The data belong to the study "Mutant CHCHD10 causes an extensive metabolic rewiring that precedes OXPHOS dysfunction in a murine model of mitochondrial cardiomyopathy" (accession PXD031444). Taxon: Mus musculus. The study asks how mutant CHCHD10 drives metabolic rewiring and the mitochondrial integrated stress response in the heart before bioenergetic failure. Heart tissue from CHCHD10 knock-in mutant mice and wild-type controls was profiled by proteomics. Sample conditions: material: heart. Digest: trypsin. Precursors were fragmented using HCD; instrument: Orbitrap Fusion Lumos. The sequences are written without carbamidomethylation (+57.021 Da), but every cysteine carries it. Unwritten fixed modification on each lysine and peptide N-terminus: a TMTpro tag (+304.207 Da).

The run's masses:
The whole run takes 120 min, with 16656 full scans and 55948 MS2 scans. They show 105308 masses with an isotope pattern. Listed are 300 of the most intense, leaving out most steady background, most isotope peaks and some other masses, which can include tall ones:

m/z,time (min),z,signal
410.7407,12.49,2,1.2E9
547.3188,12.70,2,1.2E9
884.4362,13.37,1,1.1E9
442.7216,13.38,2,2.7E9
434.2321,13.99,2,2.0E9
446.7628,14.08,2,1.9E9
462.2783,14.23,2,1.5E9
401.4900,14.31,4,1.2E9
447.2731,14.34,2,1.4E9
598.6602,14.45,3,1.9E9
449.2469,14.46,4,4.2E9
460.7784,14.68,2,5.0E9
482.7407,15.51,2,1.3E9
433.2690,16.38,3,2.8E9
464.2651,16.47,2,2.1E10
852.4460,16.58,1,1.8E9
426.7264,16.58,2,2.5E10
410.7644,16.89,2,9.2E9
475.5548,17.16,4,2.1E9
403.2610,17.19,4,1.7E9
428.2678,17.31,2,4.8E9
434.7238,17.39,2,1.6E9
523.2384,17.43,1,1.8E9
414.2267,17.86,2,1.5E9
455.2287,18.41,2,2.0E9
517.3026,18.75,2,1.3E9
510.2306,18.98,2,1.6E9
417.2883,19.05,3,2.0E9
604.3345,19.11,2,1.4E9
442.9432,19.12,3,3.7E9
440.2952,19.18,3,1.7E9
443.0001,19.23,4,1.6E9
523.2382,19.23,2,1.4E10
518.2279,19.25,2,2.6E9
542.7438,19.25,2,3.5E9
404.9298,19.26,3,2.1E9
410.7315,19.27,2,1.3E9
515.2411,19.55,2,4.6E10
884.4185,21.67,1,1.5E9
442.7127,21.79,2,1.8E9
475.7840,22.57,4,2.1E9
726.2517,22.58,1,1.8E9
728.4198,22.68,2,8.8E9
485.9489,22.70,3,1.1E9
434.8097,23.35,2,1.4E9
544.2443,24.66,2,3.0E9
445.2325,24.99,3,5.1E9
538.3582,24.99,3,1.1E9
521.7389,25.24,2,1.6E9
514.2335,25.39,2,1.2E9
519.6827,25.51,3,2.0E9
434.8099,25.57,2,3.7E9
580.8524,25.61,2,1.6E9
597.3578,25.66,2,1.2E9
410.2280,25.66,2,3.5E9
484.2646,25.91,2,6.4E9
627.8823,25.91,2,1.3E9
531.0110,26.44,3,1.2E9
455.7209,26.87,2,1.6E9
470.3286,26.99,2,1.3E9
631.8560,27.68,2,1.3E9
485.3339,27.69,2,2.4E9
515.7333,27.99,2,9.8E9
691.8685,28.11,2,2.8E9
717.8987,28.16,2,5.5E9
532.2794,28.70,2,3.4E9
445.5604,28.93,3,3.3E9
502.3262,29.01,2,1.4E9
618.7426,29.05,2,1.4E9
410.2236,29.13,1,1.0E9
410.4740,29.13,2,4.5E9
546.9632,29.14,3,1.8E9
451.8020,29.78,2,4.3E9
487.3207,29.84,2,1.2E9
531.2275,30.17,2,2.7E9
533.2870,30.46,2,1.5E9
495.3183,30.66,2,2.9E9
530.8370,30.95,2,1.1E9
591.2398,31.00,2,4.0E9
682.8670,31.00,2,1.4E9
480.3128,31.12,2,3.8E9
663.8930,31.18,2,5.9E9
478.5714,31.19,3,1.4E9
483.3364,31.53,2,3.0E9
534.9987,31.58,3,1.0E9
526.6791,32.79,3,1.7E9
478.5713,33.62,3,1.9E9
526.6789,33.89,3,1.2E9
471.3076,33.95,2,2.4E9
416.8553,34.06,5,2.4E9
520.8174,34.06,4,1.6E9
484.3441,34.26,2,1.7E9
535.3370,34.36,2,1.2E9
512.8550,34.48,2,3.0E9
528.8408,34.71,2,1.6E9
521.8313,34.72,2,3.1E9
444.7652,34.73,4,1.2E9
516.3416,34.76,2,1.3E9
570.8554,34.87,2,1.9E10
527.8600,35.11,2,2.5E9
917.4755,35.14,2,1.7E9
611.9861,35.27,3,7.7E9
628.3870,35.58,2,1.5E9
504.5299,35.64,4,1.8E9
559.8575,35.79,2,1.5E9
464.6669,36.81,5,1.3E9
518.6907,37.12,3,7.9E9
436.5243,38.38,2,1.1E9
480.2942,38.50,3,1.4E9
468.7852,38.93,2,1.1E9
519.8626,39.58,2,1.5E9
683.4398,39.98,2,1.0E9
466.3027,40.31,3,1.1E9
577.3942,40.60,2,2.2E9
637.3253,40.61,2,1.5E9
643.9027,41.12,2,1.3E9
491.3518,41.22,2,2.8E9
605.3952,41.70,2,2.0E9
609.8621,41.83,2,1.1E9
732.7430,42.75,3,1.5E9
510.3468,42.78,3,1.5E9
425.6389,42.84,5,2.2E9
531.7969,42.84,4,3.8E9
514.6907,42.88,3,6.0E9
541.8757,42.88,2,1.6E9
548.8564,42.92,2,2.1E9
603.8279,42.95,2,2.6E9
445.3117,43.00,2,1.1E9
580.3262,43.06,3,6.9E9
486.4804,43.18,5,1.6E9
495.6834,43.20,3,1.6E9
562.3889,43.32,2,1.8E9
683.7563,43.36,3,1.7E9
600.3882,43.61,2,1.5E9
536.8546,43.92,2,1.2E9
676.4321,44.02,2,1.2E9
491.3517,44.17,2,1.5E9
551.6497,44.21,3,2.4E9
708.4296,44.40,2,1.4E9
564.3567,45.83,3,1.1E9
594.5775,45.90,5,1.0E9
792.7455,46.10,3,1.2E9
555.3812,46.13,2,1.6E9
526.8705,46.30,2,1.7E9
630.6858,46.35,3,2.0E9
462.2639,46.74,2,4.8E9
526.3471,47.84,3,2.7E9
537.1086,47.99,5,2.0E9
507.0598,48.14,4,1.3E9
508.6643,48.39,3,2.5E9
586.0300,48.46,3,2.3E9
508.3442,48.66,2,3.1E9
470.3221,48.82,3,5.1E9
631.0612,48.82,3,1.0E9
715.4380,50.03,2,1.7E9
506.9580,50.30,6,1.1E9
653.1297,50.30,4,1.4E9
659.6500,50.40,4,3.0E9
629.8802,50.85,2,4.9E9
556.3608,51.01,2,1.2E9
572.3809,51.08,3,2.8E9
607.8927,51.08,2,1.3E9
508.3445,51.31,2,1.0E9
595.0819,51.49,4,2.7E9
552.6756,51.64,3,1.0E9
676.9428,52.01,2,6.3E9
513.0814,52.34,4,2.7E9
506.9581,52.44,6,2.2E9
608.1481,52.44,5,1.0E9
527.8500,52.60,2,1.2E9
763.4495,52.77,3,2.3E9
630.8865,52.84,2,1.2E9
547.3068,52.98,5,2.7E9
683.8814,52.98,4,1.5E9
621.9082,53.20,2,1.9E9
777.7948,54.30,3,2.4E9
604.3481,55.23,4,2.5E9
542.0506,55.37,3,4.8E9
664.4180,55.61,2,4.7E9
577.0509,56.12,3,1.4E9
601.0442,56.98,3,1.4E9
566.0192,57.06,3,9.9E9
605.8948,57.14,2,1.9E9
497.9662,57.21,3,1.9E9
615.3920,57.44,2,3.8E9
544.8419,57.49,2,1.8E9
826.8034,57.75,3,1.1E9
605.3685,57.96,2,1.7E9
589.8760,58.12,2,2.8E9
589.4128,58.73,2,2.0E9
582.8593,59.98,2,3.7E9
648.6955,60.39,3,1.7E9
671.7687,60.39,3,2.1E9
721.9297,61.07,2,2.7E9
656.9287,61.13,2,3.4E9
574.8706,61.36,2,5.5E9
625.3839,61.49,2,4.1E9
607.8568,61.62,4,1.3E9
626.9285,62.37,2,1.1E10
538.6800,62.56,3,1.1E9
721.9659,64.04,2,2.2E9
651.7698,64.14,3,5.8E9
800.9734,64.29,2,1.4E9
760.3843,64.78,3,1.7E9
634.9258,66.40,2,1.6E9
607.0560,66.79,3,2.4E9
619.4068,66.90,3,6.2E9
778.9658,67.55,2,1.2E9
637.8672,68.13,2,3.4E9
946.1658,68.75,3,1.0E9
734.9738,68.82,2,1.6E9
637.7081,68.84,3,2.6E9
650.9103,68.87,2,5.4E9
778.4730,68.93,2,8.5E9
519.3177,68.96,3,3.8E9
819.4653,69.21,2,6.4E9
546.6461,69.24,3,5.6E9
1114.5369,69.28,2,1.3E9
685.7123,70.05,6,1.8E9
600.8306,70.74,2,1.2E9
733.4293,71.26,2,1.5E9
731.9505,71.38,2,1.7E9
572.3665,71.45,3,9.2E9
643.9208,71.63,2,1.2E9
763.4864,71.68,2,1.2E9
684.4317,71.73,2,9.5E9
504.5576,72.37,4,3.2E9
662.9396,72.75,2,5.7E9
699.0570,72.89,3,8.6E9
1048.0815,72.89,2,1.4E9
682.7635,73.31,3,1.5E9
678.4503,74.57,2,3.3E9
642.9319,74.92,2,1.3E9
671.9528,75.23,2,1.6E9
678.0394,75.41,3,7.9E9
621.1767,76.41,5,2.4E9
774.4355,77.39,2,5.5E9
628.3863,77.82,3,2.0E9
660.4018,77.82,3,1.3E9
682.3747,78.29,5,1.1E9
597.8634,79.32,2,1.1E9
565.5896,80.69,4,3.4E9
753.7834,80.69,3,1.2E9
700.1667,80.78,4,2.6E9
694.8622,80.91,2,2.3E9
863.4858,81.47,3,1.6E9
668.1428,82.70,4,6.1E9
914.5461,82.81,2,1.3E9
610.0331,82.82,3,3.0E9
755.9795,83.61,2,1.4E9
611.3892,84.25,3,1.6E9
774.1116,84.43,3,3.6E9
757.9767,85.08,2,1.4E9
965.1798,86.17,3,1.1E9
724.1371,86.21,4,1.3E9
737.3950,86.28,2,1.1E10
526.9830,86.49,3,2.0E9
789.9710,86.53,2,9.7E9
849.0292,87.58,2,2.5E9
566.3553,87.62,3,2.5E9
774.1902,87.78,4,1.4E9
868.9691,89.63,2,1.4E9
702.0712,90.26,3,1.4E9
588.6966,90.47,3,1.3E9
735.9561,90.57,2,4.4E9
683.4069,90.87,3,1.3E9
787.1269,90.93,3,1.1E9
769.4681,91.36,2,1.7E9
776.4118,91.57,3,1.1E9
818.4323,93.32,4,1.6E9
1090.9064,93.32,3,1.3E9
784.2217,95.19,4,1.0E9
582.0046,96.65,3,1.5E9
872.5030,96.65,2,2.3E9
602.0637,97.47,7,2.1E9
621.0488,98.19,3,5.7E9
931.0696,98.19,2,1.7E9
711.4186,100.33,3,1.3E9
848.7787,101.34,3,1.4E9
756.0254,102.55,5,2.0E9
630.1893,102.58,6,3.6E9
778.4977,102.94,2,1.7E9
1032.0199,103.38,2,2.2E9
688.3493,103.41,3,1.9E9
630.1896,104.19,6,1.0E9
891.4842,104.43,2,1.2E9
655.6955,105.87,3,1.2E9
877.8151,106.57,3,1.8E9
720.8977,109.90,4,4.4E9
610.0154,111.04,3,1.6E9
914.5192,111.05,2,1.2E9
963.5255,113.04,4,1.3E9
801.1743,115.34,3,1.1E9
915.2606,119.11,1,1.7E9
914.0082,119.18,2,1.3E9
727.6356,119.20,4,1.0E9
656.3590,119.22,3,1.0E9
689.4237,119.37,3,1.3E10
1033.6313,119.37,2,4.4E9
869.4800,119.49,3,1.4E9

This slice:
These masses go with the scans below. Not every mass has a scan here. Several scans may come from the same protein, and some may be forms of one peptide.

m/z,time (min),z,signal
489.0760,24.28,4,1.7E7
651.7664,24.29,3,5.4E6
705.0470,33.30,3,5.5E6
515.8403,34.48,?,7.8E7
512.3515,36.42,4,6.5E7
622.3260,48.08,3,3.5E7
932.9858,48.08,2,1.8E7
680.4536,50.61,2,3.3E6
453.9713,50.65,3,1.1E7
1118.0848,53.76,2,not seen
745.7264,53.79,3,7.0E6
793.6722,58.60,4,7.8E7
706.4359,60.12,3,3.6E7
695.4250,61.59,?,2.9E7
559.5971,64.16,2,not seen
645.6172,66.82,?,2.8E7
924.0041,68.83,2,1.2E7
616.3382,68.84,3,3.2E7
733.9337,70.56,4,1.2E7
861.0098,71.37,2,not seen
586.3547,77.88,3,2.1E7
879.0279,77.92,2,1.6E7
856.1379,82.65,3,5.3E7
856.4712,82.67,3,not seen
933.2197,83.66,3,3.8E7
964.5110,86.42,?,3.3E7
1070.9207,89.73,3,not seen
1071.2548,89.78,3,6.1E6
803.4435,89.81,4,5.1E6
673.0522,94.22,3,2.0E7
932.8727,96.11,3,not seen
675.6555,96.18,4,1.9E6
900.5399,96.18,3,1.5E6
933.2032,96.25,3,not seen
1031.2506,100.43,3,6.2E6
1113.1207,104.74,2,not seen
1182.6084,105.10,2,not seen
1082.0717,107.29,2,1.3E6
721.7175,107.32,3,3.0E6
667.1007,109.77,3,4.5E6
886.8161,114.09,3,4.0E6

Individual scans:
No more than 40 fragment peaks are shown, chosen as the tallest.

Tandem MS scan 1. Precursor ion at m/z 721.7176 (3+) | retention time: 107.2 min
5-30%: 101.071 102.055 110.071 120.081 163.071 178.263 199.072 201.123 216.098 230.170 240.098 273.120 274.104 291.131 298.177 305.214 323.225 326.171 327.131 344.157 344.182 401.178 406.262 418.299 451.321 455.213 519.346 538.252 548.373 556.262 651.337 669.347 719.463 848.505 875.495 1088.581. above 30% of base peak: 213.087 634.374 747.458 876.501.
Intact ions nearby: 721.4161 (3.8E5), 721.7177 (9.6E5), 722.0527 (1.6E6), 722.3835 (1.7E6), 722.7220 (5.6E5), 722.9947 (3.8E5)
Proposed peptide: TIDIEPDIETLLSQQSG
Confidence: near certain
Source protein: Glutathione peroxidase 1 (Gpx1, P11352)
Peak labels: {"163.071": "y2", "291.131": "y3", "406.262": "b1", "519.346": "b2", "634.374": "b3", "747.458": "b4", "876.501": "b5", "1088.581": "b7", "273.120": "y3-H2O", "274.104": "y3-NH3", "401.178": "y4-H2O", "719.463": "a4", "848.505": "a5", "201.123": "int(LS)", "213.087": "int(PD)", "216.098": "int(SQ)", "326.171": "int(PDI)", "344.157": "int(SQQ)", "344.182": "int(IET)", "455.213": "int(DIEP)", "556.262": "int(PDIET)", "669.347": "int(PDIETL)", "101.071": "imm. Q", "102.055": "imm. E", "305.214": "tag ion"}

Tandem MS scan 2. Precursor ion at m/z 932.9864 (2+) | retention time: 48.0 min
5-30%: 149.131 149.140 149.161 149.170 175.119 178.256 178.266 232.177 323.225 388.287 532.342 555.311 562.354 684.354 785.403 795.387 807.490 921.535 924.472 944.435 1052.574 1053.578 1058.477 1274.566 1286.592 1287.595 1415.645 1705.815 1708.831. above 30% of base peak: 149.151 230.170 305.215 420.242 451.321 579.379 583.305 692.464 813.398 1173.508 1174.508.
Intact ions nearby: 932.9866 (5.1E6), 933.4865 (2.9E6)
Proposed peptide: DYTEMNDLQK
Confidence: near certain
Source protein: Glutathione peroxidase 1 (Gpx1, P11352)
Peak labels: {"451.321": "y1", "579.379": "y2", "692.464": "y3", "807.490": "y4", "921.535": "y5", "1052.574": "y6", "420.242": "b1", "583.305": "b2", "684.354": "b3", "813.398": "b4", "944.435": "b5", "1058.477": "b6", "1173.508": "b7", "1286.592": "b8", "562.354": "y2-NH3", "795.387": "b4-H2O", "555.311": "a2", "785.403": "a4", "924.472": "precursor-NH3++", "305.215": "tag ion", "1053.578": "y6 iso1", "1174.508": "b7 iso1"}

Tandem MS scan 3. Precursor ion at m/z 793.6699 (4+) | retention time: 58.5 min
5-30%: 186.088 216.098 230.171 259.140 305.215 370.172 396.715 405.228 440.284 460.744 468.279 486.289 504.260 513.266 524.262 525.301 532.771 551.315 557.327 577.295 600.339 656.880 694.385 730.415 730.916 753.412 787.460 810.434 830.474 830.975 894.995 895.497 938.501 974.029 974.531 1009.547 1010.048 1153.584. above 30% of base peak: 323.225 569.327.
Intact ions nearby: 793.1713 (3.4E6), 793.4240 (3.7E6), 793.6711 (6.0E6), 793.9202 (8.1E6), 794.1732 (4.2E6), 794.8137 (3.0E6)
Proposed peptide: no reliable match

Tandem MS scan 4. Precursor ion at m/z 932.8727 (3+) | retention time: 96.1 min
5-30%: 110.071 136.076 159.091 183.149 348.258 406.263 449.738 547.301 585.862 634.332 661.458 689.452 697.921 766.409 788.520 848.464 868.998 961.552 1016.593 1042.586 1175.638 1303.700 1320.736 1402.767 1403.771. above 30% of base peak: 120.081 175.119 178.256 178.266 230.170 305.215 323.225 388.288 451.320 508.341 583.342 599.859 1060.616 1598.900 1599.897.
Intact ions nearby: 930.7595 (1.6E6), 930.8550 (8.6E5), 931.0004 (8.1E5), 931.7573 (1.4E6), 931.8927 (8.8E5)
Proposed peptide: TSCLKPVVQDVLTISPFQR
Confidence: near certain
Source protein: Complement component C6 (C6, E9Q6D8)
Peak labels: {"175.119": "y1", "547.301": "y4", "634.332": "y5", "848.464": "y7", "961.552": "y8", "1060.616": "y9", "1175.638": "y10", "1303.700": "y11", "1402.767": "y12", "1598.900": "y14", "406.263": "b1", "766.409": "b4", "599.859": "b5++", "697.921": "b7++", "868.998": "b10++", "1016.593": "b13-H2O++", "120.081": "imm. F", "305.215": "tag ion", "1403.771": "y12 iso1", "1599.897": "y14 iso1"}

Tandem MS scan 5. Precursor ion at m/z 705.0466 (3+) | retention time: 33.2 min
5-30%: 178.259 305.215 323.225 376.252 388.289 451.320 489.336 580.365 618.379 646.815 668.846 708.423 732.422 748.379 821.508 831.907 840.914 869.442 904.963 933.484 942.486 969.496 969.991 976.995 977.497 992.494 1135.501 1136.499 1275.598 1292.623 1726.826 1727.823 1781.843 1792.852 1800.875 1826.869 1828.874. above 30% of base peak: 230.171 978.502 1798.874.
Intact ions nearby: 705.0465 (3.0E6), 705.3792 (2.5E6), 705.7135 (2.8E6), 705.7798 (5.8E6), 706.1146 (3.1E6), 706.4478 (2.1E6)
Proposed peptide: ALENCREDLQEK
Confidence: near certain
Source protein: Carbonyl reductase [NADPH] 3 (Cbr3, Q8K354)
Peak labels: {"451.320": "y1", "580.365": "y2", "708.423": "y3", "821.508": "y4", "748.379": "y9++", "869.442": "y11++", "376.252": "b1", "489.336": "b2", "618.379": "b3", "732.422": "b4", "1292.623": "b8", "646.815": "b8++", "831.907": "b11++", "1275.598": "b8-NH3", "305.215": "tag ion"}

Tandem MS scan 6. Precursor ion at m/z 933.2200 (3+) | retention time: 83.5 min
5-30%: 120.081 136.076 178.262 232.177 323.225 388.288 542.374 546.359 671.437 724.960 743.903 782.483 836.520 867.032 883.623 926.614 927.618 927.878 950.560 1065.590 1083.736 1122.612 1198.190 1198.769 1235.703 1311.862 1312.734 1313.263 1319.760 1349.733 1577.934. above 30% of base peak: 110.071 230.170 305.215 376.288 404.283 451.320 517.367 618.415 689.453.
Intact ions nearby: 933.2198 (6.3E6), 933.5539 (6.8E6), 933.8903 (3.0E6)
Proposed peptide: KSLETCHVESIKK, carrying a sodium ion in place of a proton (+21.982 Da) at an undetermined site
Confidence: toss-up
Source protein: Interferon-induced very large GTPase 1 (Gvin1, Q80SU7), if the peptide is right
Peak labels: {"451.320": "y1", "883.623": "y2", "1083.736": "y4", "542.374": "y4++", "1311.862": "y6", "724.960": "y7++", "1349.733": "b6", "743.903": "b7++", "110.071": "imm. H", "305.215": "tag ion"}

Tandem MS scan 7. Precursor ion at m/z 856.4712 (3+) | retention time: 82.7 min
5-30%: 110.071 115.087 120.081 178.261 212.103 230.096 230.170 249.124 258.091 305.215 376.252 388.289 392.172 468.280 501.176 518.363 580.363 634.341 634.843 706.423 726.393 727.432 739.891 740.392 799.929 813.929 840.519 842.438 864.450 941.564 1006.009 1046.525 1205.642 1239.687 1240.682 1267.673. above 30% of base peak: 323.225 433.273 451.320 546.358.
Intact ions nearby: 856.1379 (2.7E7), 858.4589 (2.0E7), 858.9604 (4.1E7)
Proposed peptide: YVRPGGGFEPNFTLFEK with an M+1 precursor
Confidence: very likely
Other possibilities: YVRPGGGFEPN(+0.98)FTLFEK (long shot)
Source protein: Glutathione peroxidase 1 (Gpx1, P11352)
Peak labels (top candidate): {"451.320": "y1", "580.363": "y2", "727.432": "y3", "840.519": "y4", "941.564": "y5", "468.280": "b1", "1267.673": "b9", "634.341": "b9++", "739.891": "b11++", "706.423": "b3-NH3", "1239.687": "a9", "212.103": "int(PGG)", "120.081": "imm. F", "305.215": "tag ion", "634.843": "b9++ iso1", "740.392": "b11++ iso1", "1240.682": "a9 iso1"}

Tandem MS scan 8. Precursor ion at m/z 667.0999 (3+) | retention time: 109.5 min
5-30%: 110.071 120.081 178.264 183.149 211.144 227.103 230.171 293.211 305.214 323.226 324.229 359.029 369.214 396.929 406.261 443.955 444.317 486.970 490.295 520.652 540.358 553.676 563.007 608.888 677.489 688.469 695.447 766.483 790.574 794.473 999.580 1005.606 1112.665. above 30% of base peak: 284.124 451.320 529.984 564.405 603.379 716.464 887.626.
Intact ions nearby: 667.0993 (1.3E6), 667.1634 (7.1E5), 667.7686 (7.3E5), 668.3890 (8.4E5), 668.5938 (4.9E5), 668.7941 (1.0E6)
Proposed peptide: NALLPEGIPLLLK
Confidence: near certain
Source protein: Microsomal triglyceride transfer protein large subunit (Mttp, O08601)
Peak labels: {"451.320": "y1", "564.405": "y2", "677.489": "y3", "790.574": "y4", "887.626": "y5", "444.317": "y5++", "490.295": "b2", "603.379": "b3", "716.464": "b4", "999.580": "b7", "1112.665": "b8", "688.469": "a4", "183.149": "int(LP-CO)", "211.144": "int(LP)", "227.103": "int(PE)", "284.124": "int(PEG)", "324.229": "int(LLP)", "305.214": "tag ion"}

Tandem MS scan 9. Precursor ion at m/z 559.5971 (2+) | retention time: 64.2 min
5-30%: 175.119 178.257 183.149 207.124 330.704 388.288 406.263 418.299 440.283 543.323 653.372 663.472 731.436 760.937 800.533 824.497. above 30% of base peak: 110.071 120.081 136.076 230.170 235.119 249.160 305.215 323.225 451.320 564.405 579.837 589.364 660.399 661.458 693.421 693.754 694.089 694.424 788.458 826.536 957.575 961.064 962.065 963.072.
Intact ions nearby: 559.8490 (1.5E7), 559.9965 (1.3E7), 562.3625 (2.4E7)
Proposed peptide: no reliable match

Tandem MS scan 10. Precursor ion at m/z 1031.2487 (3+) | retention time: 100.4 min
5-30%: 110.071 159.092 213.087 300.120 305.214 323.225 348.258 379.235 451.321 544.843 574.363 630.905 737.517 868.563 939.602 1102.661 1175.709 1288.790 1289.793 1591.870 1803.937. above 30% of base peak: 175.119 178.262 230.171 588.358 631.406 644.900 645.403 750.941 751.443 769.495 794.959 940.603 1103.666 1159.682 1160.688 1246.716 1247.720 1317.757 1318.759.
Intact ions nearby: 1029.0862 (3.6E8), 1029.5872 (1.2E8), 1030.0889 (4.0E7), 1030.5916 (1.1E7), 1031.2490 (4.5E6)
Proposed peptide: KFFGSLPDSWASGYAVPVVTVVR with an M+1 precursor
Confidence: near certain
Source protein: Protein HTATIP2 (Htatip2, Q9Z2G9)
Peak labels: {"175.119": "y1", "769.495": "y7", "868.563": "y8", "939.602": "y9", "1102.661": "y10", "1159.682": "y11", "1246.716": "y12", "1317.757": "y13", "737.517": "b1", "544.843": "b4++", "1175.709": "b5", "588.358": "b5++", "1288.790": "b6", "644.900": "b6++", "750.941": "b8++", "300.120": "int(PDS)", "159.092": "imm. W", "305.214": "tag ion", "645.403": "b6++ iso1", "751.443": "b8++ iso1", "940.603": "y9 iso1", "1103.666": "y10 iso1", "1160.688": "y11 iso1", "1247.720": "y12 iso1", "1289.793": "b6 iso1", "1318.759": "y13 iso1"}

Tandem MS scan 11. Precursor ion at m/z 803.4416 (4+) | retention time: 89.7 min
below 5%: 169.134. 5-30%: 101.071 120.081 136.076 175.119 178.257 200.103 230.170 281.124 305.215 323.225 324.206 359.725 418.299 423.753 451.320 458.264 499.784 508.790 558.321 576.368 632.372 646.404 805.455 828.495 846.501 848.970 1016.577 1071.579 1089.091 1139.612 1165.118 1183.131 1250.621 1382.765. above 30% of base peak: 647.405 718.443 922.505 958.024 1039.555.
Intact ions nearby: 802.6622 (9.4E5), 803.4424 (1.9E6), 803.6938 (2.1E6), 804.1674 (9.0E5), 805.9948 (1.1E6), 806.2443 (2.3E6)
Proposed peptide: LSAAAQSTVYAFSARPLTGGEPVSLGSLR
Confidence: near certain
Source protein: Glutathione peroxidase 1 (Gpx1, P11352)
Peak labels: {"175.119": "y1", "632.372": "y6", "828.495": "y8", "1071.579": "y11", "1382.765": "y14", "805.455": "y16++", "848.970": "y17++", "922.505": "y18++", "958.024": "y19++", "1039.555": "y20++", "1089.091": "y21++", "1139.612": "y22++", "1183.131": "y23++", "418.299": "b1", "576.368": "b3", "647.405": "b4", "718.443": "b5", "846.501": "b6", "1016.577": "b8-H2O", "200.103": "int(AQ)", "101.071": "imm. Q", "120.081": "imm. F", "136.076": "imm. Y", "305.215": "tag ion"}

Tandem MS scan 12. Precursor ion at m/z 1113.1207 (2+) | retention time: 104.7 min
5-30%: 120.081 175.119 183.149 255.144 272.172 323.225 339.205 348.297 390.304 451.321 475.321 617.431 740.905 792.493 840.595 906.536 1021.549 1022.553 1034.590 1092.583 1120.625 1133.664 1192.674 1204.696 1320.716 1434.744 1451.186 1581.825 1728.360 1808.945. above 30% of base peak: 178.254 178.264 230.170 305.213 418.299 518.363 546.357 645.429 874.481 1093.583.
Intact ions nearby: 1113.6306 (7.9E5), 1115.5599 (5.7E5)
Proposed peptide: LGAVFNQVAFPLQYTPR
Confidence: near certain
Source protein: Splicing factor 3B subunit 3 (Sf3b3, Q921M3)
Peak labels: {"175.119": "y1", "272.172": "y2", "874.481": "y7", "1021.549": "y8", "1092.583": "y9", "418.299": "b1", "475.321": "b2", "546.357": "b3", "645.429": "b4", "792.493": "b5", "906.536": "b6", "1034.590": "b7", "1133.664": "b8", "1204.696": "b9", "255.144": "y2-NH3", "390.304": "a1", "518.363": "a3", "617.431": "a4", "339.205": "int(PLQ)", "120.081": "imm. F", "305.213": "tag ion"}

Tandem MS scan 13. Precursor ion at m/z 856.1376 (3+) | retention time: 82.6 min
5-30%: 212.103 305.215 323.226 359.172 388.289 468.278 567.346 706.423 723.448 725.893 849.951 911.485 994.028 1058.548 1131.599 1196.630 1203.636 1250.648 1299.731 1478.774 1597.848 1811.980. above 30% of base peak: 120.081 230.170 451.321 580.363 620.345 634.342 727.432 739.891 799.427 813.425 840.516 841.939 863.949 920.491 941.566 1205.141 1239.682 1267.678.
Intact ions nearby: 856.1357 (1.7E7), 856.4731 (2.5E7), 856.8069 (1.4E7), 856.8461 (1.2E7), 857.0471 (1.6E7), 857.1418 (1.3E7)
Proposed peptide: YVRPGGGFEPNFTLFEK
Confidence: near certain
Source protein: Glutathione peroxidase 1 (Gpx1, P11352)
Peak labels: {"451.321": "y1", "580.363": "y2", "727.432": "y3", "840.516": "y4", "941.566": "y5", "1299.731": "y8", "468.278": "b1", "567.346": "b2", "723.448": "b3", "1267.678": "b9", "634.342": "b9++", "1478.774": "b11", "739.891": "b11++", "813.425": "b12++", "863.949": "b13++", "920.491": "b14++", "994.028": "b15++", "1058.548": "b16++", "706.423": "b3-NH3", "1250.648": "b9-NH3", "911.485": "b14-H2O++", "1239.682": "a9", "212.103": "int(PN)", "359.172": "int(PNF)", "120.081": "imm. F", "305.215": "tag ion"}

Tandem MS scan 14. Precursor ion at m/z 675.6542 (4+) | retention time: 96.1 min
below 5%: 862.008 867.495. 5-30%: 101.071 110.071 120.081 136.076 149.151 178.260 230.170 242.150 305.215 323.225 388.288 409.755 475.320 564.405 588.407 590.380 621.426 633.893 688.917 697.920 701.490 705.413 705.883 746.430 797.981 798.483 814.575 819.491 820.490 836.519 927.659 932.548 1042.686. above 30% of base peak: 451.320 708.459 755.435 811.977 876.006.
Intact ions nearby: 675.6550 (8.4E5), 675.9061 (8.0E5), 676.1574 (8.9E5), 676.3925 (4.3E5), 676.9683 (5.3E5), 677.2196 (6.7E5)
Proposed peptide: GLILLIDHSQDIQLQSGLK
Confidence: near certain
Source protein: Microsomal triglyceride transfer protein large subunit (Mttp, O08601)
Peak labels: {"451.320": "y1", "564.405": "y2", "621.426": "y3", "708.459": "y4", "836.519": "y5", "475.320": "b2", "588.407": "b3", "701.490": "b4", "814.575": "b5", "927.659": "b6", "1042.686": "b7", "590.380": "b8++", "633.893": "b9++", "697.920": "b10++", "755.435": "b11++", "811.977": "b12++", "876.006": "b13++", "932.548": "b14++", "819.491": "y5-NH3", "409.755": "y5-H2O++", "688.917": "b10-H2O++", "746.430": "b11-H2O++", "867.495": "b13-NH3++", "242.150": "int(IQ)", "101.071": "imm. Q", "110.071": "imm. H", "305.215": "tag ion"}

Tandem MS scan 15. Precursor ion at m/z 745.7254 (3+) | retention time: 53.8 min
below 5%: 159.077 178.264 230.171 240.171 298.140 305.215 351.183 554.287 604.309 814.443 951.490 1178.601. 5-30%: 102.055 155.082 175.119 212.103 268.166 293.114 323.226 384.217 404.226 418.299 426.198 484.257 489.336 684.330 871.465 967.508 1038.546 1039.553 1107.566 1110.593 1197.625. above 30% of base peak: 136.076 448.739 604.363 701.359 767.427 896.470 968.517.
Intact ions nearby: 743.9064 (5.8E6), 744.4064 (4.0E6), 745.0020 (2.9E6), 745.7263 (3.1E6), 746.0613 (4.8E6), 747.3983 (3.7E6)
Proposed peptide: IADYEAASAAPGIPAEQTR
Confidence: near certain
Source protein: Mitochondrial import inner membrane translocase subunit Tim10 B (Timm10b, Q9WV96)
Peak labels: {"175.119": "y1", "404.226": "y3", "604.309": "y5", "701.359": "y6", "351.183": "y6++", "814.443": "y7", "871.465": "y8", "968.517": "y9", "1039.553": "y10", "1110.593": "y11", "1197.625": "y12", "418.299": "b1", "489.336": "b2", "604.363": "b3", "767.427": "b4", "896.470": "b5", "967.508": "b6", "1038.546": "b7", "684.330": "y6-NH3", "951.490": "y9-NH3", "1107.566": "b8-H2O", "1178.601": "b9-H2O", "155.082": "int(PG)", "159.077": "int(AS)", "268.166": "int(PGI)", "293.114": "int(YE)", "298.140": "int(PAE)", "426.198": "int(PAEQ)", "102.055": "imm. E", "136.076": "imm. Y", "305.215": "tag ion"}

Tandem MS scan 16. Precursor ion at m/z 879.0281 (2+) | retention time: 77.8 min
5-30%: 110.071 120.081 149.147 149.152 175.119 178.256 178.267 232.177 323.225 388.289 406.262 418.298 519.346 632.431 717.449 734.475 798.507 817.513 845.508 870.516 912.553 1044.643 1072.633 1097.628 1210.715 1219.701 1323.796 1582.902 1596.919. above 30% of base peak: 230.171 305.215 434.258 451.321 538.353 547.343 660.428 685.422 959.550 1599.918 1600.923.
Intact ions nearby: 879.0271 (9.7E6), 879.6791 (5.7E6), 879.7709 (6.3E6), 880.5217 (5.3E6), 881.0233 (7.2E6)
Proposed peptide: EILGQNLFSK
Confidence: near certain
Source protein: Protein HTATIP2 (Htatip2, Q9Z2G9)
Peak labels: {"451.321": "y1", "538.353": "y2", "685.422": "y3", "798.507": "y4", "912.553": "y5", "1097.628": "y7", "1210.715": "y8", "1323.796": "y9", "434.258": "b1", "547.343": "b2", "660.428": "b3", "717.449": "b4", "845.508": "b5", "959.550": "b6", "1072.633": "b7", "1219.701": "b8", "406.262": "a1", "519.346": "a2", "632.431": "a3", "817.513": "a5", "1044.643": "a7", "870.516": "precursor-NH3++", "120.081": "imm. F", "305.215": "tag ion"}

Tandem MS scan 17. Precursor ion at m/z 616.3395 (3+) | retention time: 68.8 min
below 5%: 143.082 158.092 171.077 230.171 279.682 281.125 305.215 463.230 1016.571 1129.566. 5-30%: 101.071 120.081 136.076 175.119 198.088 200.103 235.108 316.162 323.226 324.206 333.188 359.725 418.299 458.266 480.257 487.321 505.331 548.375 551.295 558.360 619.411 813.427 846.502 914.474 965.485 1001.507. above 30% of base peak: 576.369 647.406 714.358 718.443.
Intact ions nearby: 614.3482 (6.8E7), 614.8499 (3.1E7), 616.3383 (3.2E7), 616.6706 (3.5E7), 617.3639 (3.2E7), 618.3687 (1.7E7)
Against scan 11, the neutral mass is about 1363.74 Da lighter. The peaks in common include scan 11's b1, b3, b4, b5, b6 and y1.
Proposed peptide: LSAAAQSTVYAFSAR
Confidence: near certain
Source protein: Glutathione peroxidase 1 (Gpx1, P11352)
Peak labels: {"175.119": "y1", "333.188": "y3", "480.257": "y4", "551.295": "y5", "714.358": "y6", "813.427": "y7", "914.474": "y8", "1001.507": "y9", "1129.566": "y10", "418.299": "b1", "505.331": "b2", "576.369": "b3", "647.406": "b4", "718.443": "b5", "846.502": "b6", "158.092": "y1-NH3", "316.162": "y3-NH3", "463.230": "y4-NH3", "487.321": "b2-H2O", "558.360": "b3-H2O", "1016.571": "b8-H2O", "548.375": "a3", "619.411": "a4", "143.082": "int(AA)", "200.103": "int(AQ)", "235.108": "int(YA)", "101.071": "imm. Q", "120.081": "imm. F", "136.076": "imm. Y", "305.215": "tag ion"}

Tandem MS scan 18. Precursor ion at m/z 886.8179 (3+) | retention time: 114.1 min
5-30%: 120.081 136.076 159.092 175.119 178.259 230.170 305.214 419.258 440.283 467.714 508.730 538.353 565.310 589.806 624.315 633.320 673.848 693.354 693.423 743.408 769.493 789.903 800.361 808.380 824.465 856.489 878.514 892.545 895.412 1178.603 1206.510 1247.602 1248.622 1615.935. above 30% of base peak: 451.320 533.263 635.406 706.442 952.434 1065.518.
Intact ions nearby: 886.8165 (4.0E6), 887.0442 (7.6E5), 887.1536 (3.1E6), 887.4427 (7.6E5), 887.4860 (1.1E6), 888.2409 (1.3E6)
Proposed peptide: DSWNSGIISVMSALSVAPSK with an M+1 precursor
Confidence: likely
Source protein: MICOS complex subunit MIC13 (Micos13, Q8R404), if the peptide is right
Peak labels: {"451.320": "y1", "538.353": "y2", "635.406": "y3", "706.442": "y4", "892.545": "y6", "693.354": "b3", "159.092": "imm. W", "305.214": "tag ion"}

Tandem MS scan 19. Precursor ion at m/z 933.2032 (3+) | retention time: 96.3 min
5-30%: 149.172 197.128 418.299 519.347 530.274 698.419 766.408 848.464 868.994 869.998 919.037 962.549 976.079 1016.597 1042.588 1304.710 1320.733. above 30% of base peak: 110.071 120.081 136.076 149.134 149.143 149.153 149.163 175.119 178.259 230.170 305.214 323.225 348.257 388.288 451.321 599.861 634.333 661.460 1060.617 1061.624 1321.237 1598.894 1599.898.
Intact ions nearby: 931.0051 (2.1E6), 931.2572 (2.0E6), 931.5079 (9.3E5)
Proposed peptide: TSCLKPVVQDVLTISPFQR with an M+1 precursor
Confidence: likely
Other possibilities: TSCLKPVVQ(+0.98)DVLTISPFQR (long shot)
Source protein: Complement component C6 (C6, E9Q6D8)
Peak labels (top candidate): {"175.119": "y1", "634.333": "y5", "848.464": "y7", "1060.617": "y9", "1598.894": "y14", "766.408": "b4", "599.861": "b5++", "868.994": "b10++", "530.274": "y4-NH3", "1016.597": "b13-H2O++", "120.081": "imm. F", "305.214": "tag ion", "1061.624": "y9 iso1", "1599.898": "y14 iso1"}

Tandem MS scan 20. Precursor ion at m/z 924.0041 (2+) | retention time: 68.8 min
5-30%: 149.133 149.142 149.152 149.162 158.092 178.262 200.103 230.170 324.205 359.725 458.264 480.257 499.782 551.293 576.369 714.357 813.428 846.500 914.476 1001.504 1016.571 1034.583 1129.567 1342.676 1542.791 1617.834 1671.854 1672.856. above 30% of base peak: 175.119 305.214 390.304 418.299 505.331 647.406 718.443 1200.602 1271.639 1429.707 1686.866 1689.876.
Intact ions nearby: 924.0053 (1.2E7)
The same neutral mass as scan 17, at another charge and at about the same time. Recurring here: scan 17's y1, y4, y5, y6, y7, y8, y9 and y10.
Proposed peptide: LSAAAQSTVYAFSAR
Confidence: near certain
Source protein: Glutathione peroxidase 1 (Gpx1, P11352)
Peak labels: {"175.119": "y1", "480.257": "y4", "551.293": "y5", "714.357": "y6", "813.428": "y7", "914.476": "y8", "1001.504": "y9", "1129.567": "y10", "1200.602": "y11", "1271.639": "y12", "1342.676": "y13", "1429.707": "y14", "418.299": "b1", "505.331": "b2", "576.369": "b3", "647.406": "b4", "718.443": "b5", "846.500": "b6", "1034.583": "b8", "158.092": "y1-NH3", "1016.571": "b8-H2O", "390.304": "a1", "200.103": "int(AQ)", "305.214": "tag ion"}

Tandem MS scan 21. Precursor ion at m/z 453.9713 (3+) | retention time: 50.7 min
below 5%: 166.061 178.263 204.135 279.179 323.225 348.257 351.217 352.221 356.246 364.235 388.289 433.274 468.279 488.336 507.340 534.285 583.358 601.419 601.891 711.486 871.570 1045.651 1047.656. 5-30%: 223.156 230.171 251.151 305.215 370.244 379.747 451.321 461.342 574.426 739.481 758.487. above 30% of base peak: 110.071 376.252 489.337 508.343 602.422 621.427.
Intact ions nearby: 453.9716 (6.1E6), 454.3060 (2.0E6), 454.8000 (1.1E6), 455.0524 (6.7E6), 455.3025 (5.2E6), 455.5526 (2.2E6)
Proposed peptide: AILHLGK
Confidence: near certain
Source protein: Protein HTATIP2 (Htatip2, Q9Z2G9)
Peak labels: {"451.321": "y1", "508.343": "y2", "621.427": "y3", "758.487": "y4", "379.747": "y4++", "871.570": "y5", "376.252": "b1", "489.337": "b2", "602.422": "b3", "739.481": "b4", "370.244": "b4++", "348.257": "a1", "461.342": "a2", "574.426": "a3", "711.486": "a4", "223.156": "int(LH-CO)", "251.151": "int(LH)", "364.235": "int(ILH)", "110.071": "imm. H", "305.215": "tag ion"}

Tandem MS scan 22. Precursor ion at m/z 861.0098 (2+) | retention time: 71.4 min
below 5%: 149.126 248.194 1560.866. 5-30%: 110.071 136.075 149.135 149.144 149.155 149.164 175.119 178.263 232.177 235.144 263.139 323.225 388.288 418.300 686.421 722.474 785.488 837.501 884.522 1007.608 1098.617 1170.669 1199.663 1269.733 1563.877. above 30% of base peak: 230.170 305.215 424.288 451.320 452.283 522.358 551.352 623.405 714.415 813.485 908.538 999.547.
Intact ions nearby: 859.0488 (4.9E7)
Proposed peptide: FVYVADVTAK
Confidence: near certain
Source protein: Serum paraoxonase/lactonase 3 (Pon3, Q62087)
Peak labels: {"451.320": "y1", "522.358": "y2", "623.405": "y3", "722.474": "y4", "837.501": "y5", "908.538": "y6", "1007.608": "y7", "1170.669": "y8", "1269.733": "y9", "452.283": "b1", "551.352": "b2", "714.415": "b3", "813.485": "b4", "884.522": "b5", "999.547": "b6", "1098.617": "b7", "1199.663": "b8", "424.288": "a1", "686.421": "a3", "785.488": "a4", "235.144": "int(VY-CO)", "263.139": "int(VY)", "136.075": "imm. Y", "305.215": "tag ion"}

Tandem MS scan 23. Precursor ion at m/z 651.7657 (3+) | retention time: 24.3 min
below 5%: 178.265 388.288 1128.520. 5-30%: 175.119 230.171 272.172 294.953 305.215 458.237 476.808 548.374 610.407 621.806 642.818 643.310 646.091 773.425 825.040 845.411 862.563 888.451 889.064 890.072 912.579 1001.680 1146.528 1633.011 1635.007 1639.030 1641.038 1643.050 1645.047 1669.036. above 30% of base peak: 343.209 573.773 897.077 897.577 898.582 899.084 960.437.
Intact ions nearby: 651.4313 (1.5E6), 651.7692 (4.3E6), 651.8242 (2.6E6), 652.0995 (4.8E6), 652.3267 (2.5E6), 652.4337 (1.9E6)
Proposed peptide: SQKPVVVKR
Confidence: very likely
Source protein: Large ribosomal subunit protein eL28 (Rpl28, P41105)
Peak labels: {"175.119": "y1", "1001.680": "y6", "476.808": "b3++", "890.072": "b8++", "646.091": "precursor-NH3+++", "305.215": "tag ion"}

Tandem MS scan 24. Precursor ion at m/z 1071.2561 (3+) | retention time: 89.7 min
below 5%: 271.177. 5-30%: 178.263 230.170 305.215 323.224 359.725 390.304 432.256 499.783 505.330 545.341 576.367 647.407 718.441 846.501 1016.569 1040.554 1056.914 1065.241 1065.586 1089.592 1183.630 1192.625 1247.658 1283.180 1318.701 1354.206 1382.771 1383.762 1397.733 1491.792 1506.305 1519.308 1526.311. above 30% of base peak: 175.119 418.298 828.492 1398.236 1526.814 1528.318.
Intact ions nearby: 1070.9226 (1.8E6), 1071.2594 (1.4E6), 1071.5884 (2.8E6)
Proposed peptide: unassigned

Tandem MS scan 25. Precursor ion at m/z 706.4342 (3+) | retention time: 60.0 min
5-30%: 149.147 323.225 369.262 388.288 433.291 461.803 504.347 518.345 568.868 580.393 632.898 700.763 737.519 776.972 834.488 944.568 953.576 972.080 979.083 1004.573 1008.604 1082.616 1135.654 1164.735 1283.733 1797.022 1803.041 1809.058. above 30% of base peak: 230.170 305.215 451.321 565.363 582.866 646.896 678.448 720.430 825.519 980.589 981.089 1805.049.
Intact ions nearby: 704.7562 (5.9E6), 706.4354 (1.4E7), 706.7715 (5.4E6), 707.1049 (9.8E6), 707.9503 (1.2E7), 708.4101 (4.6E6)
Proposed peptide: KQGLEQFINK
Confidence: near certain
Source protein: Sorting nexin-3 (Snx3, O70492)
Peak labels: {"451.321": "y1", "565.363": "y2", "678.448": "y3", "825.519": "y4", "953.576": "y5", "1082.616": "y6", "737.519": "b1", "369.262": "b1++", "433.291": "b2++", "461.803": "b3++", "518.345": "b4++", "1164.735": "b5", "582.866": "b5++", "646.896": "b6++", "720.430": "b7++", "776.972": "b8++", "700.763": "precursor-NH3+++", "305.215": "tag ion"}

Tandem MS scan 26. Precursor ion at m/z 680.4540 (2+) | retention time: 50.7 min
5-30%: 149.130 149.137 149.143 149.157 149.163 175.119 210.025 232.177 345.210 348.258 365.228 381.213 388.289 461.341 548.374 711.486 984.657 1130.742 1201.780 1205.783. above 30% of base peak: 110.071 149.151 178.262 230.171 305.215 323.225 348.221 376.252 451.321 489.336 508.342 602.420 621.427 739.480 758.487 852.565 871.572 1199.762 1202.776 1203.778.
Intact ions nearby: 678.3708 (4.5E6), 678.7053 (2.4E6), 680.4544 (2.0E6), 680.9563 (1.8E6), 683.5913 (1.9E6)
The same neutral mass as scan 21, at another charge and at about the same time. The peaks in common include that scan's b2, b3, b4, y1, y2, y3, y4 and y5.
Proposed peptide: AILHLGK
Confidence: near certain
Source protein: Protein HTATIP2 (Htatip2, Q9Z2G9)
Peak labels: {"451.321": "y1", "508.342": "y2", "621.427": "y3", "758.487": "y4", "871.572": "y5", "984.657": "y6", "376.252": "b1", "489.336": "b2", "602.420": "b3", "739.480": "b4", "852.565": "b5", "348.258": "a1", "461.341": "a2", "711.486": "a4", "110.071": "imm. H", "305.215": "tag ion"}

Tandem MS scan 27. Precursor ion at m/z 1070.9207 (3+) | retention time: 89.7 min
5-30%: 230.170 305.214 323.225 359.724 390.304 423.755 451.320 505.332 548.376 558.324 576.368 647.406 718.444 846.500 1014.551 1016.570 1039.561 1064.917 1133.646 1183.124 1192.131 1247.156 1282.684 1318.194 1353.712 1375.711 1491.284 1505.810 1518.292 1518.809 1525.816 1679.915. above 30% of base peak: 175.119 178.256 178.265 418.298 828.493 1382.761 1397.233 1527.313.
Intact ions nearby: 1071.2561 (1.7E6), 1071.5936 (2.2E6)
Same neutral mass as scan 11, at another charge and at about the same time. Shared peaks include scan 11's b4, b5, b6, y1, y8, y14, y20++ and y23++.
Proposed peptide: LSAAAQSTVYAFSARPLTGGEPVSLGSLR
Confidence: very likely
Source protein: Glutathione peroxidase 1 (Gpx1, P11352)
Peak labels: {"175.119": "y1", "828.493": "y8", "1014.551": "y10", "1382.761": "y14", "1039.561": "y20++", "1183.124": "y23++", "1247.156": "y24++", "1282.684": "y25++", "1318.194": "y26++", "1353.712": "y27++", "1397.233": "y28++", "418.298": "b1", "505.332": "b2", "576.368": "b3", "647.406": "b4", "718.444": "b5", "846.500": "b6", "1133.646": "b9", "1192.131": "b21++", "1518.809": "b28++", "1679.915": "y17-NH3", "1016.570": "b8-H2O", "390.304": "a1", "548.376": "a3", "1064.917": "precursor-H2O+++", "305.214": "tag ion"}

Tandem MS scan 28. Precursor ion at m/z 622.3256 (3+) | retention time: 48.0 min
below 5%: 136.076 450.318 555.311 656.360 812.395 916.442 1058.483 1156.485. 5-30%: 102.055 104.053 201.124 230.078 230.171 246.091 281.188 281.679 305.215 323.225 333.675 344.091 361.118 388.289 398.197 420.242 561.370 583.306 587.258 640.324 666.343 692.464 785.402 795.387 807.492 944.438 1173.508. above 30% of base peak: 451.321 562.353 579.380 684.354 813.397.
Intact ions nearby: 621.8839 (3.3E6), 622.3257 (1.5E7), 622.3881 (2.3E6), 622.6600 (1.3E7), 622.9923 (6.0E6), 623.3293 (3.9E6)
Same neutral mass as scan 2, in a different charge state and at about the same time. The peaks in common include scan 2's b4, b5, b6, b7, y1, y2, y3 and y4.
Proposed peptide: DYTEMNDLQK
Confidence: near certain
Source protein: Glutathione peroxidase 1 (Gpx1, P11352)
Peak labels: {"451.321": "y1", "579.380": "y2", "692.464": "y3", "807.492": "y4", "420.242": "b1", "583.306": "b2", "684.354": "b3", "813.397": "b4", "944.438": "b5", "1058.483": "b6", "1173.508": "b7", "561.370": "y2-H2O", "562.353": "y2-NH3", "281.679": "y2-NH3++", "666.343": "b3-H2O", "795.387": "b4-H2O", "1156.485": "b7-NH3", "555.311": "a2", "656.360": "a3", "785.402": "a4", "916.442": "a5", "230.078": "int(ND)", "246.091": "int(MN)", "361.118": "int(MND)", "102.055": "imm. E", "104.053": "imm. M", "136.076": "imm. Y", "305.215": "tag ion"}

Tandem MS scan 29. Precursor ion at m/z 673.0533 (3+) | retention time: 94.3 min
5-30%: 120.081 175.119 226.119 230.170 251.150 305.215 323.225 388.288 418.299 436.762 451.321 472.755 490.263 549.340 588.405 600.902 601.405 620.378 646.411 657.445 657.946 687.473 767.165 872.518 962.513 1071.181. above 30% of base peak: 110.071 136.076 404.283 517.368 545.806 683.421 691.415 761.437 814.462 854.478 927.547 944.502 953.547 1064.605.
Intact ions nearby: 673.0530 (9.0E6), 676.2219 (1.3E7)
Proposed peptide: LMAAYVHLMPALVQR
Confidence: near certain
Source protein: Mitochondrial import inner membrane translocase subunit Tim10 B (Timm10b, Q9WV96)
Peak labels: {"175.119": "y1", "683.421": "y6", "814.462": "y7", "927.547": "y8", "1064.605": "y9", "418.299": "b1", "549.340": "b2", "620.378": "b3", "691.415": "b4", "854.478": "b5", "953.547": "b6", "545.806": "b7++", "251.150": "int(HL)", "110.071": "imm. H", "136.076": "imm. Y", "305.215": "tag ion"}

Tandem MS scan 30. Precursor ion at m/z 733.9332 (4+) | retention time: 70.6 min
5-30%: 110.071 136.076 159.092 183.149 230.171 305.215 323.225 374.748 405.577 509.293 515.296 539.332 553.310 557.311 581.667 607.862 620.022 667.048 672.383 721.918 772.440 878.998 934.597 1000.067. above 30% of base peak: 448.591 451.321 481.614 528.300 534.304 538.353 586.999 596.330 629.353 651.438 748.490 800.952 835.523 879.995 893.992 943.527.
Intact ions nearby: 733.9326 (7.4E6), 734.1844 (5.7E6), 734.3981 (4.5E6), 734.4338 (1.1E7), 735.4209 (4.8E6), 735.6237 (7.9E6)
Proposed peptide: GGPEKHEVTGWVLVSPLSK
Confidence: near certain
Source protein: Insulin-like growth factor-binding protein 7 (Igfbp7, Q61581)
Peak labels: {"451.321": "y1", "538.353": "y2", "651.438": "y3", "748.490": "y4", "374.748": "y4++", "835.523": "y5", "934.597": "y6", "539.332": "b5++", "607.862": "b6++", "405.577": "b6+++", "672.383": "b7++", "448.591": "b7+++", "721.918": "b8++", "481.614": "b8+++", "772.440": "b9++", "515.296": "b9+++", "800.952": "b10++", "534.304": "b10+++", "893.992": "b11++", "596.330": "b11+++", "943.527": "b12++", "629.353": "b12+++", "1000.067": "b13++", "667.048": "b13+++", "110.071": "imm. H", "159.092": "imm. W", "305.215": "tag ion"}

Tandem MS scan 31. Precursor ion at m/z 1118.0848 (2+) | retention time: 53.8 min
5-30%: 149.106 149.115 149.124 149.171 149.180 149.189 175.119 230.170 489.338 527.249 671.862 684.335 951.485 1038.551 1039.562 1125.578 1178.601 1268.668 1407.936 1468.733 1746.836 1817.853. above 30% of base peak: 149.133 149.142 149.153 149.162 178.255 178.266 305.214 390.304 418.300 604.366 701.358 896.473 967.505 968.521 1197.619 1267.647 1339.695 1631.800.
Same neutral mass as scan 15, in a different charge state and at about the same time. The peaks in common include scan 15's b5, b6, b7, y1, y6, y9, y10 and y12.
Proposed peptide: IADYEAASAAPGIPAEQTR
Confidence: near certain
Source protein: Mitochondrial import inner membrane translocase subunit Tim10 B (Timm10b, Q9WV96)
Peak labels: {"175.119": "y1", "701.358": "y6", "968.521": "y9", "1039.562": "y10", "1197.619": "y12", "1268.668": "y13", "1339.695": "y14", "1468.733": "y15", "1631.800": "y16", "1746.836": "y17", "1817.853": "y18", "418.300": "b1", "489.338": "b2", "604.366": "b3", "896.473": "b5", "967.505": "b6", "1038.551": "b7", "1125.578": "b8", "1267.647": "b10", "684.335": "y6-NH3", "951.485": "y9-NH3", "1178.601": "b9-H2O", "390.304": "a1", "527.249": "int(PAEQT)", "305.214": "tag ion"}

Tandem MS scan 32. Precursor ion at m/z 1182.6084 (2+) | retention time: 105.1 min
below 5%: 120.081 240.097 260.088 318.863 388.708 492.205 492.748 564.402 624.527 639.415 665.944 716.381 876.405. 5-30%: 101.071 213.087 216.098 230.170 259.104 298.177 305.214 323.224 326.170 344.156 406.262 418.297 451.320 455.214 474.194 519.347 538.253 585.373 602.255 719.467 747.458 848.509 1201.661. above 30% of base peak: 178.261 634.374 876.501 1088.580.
Compared with scan 1, the neutral mass is about 201.07 Da heavier. Recurring here: that scan's b1, b2, b3, b4, b5 and b7. Moved by the same mass: scan 1's y3 to 492.205 (y5 here).
Proposed peptide: TIDIEPDIETLLSQQSGNS
Confidence: very likely
Source protein: Glutathione peroxidase 1 (Gpx1, P11352)
Peak labels: {"492.205": "y5", "406.262": "b1", "519.347": "b2", "634.374": "b3", "747.458": "b4", "876.501": "b5", "1088.580": "b7", "1201.661": "b8", "259.104": "y3-H2O", "260.088": "y3-NH3", "474.194": "y5-H2O", "602.255": "y6-H2O", "719.467": "a4", "848.509": "a5", "213.087": "int(PD)", "216.098": "int(SQ)", "326.170": "int(PDI)", "344.156": "int(SQQ)", "455.214": "int(DIEP)", "101.071": "imm. Q", "305.214": "tag ion"}

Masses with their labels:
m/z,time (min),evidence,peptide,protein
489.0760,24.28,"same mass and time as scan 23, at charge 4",SQKPVVVKR,Rpl28
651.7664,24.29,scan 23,SQKPVVVKR,Rpl28
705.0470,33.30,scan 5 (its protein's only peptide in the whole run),ALENCREDLQEK,Cbr3 (rests on one peptide)
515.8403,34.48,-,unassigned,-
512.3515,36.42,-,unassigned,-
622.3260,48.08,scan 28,DYTEMNDLQK,Gpx1
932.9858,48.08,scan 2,DYTEMNDLQK,Gpx1
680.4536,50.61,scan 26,AILHLGK,Htatip2
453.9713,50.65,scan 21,AILHLGK,Htatip2
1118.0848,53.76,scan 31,IADYEAASAAPGIPAEQTR,Timm10b
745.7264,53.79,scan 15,IADYEAASAAPGIPAEQTR,Timm10b
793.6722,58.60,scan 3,unassigned,-
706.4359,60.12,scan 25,KQGLEQFINK,Snx3
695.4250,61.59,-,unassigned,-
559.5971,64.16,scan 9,unassigned,-
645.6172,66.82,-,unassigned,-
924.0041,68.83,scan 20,LSAAAQSTVYAFSAR,Gpx1
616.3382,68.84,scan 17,LSAAAQSTVYAFSAR,Gpx1
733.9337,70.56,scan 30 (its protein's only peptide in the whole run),GGPEKHEVTGWVLVSPLSK,Igfbp7 (rests on one peptide)
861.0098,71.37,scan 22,FVYVADVTAK,Pon3
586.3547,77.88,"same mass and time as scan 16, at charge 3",EILGQNLFSK,Htatip2
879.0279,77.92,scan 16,EILGQNLFSK,Htatip2
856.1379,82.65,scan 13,YVRPGGGFEPNFTLFEK,Gpx1
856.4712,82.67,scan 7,YVRPGGGFEPNFTLFEK with an M+1 precursor,Gpx1
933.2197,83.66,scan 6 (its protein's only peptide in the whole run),KSLETCHVESIKK with a sodium ion in place of a proton (+21.982 Da) (unlocalised) (only a guess),"Gvin1, if the peptide is right (rests on one peptide)"
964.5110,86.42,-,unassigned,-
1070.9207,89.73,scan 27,LSAAAQSTVYAFSARPLTGGEPVSLGSLR,Gpx1
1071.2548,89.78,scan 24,unassigned,-
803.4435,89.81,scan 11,LSAAAQSTVYAFSARPLTGGEPVSLGSLR,Gpx1
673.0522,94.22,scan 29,LMAAYVHLMPALVQR,Timm10b
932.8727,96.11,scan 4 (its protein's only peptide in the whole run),TSCLKPVVQDVLTISPFQR,C6 (rests on one peptide)
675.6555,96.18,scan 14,GLILLIDHSQDIQLQSGLK,Mttp
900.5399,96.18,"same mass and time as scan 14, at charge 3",GLILLIDHSQDIQLQSGLK,Mttp
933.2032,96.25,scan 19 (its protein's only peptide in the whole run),TSCLKPVVQDVLTISPFQR with an M+1 precursor (uncertain),C6 (rests on one peptide)
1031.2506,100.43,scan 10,KFFGSLPDSWASGYAVPVVTVVR with an M+1 precursor,Htatip2
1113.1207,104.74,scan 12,LGAVFNQVAFPLQYTPR,Sf3b3
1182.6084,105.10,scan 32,TIDIEPDIETLLSQQSGNS,Gpx1
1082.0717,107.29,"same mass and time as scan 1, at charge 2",TIDIEPDIETLLSQQSG,Gpx1
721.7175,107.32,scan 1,TIDIEPDIETLLSQQSG,Gpx1
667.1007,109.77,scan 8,NALLPEGIPLLLK,Mttp
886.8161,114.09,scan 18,DSWNSGIISVMSALSVAPSK with an M+1 precursor (uncertain),"Micos13, if the peptide is right"

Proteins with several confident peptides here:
- Scans 1, 2, 7, 11, 13, 17, 20, 27, 28 and 32: 6 peptides of Glutathione peroxidase 1 (Gpx1, P11352). These scans cover residues 6-34, 53-62, 96-112 and 183-201 of its 201 residues.
- Scans 8 and 14: 2 peptides of Microsomal triglyceride transfer protein large subunit (Mttp, O08601). These scans cover residues 479-491 and 729-747 of its 894 residues.
- Scans 10, 16, 21 and 26: 3 peptides of Protein HTATIP2 (Htatip2, Q9Z2G9). These scans cover residues 37-46, 186-208 and 229-235 of its 242 residues.
- Scans 15, 29 and 31: 2 peptides of Mitochondrial import inner membrane translocase subunit Tim10 B (Timm10b, Q9WV96). These scans cover residues 60-74 and 76-94 of its 100 residues.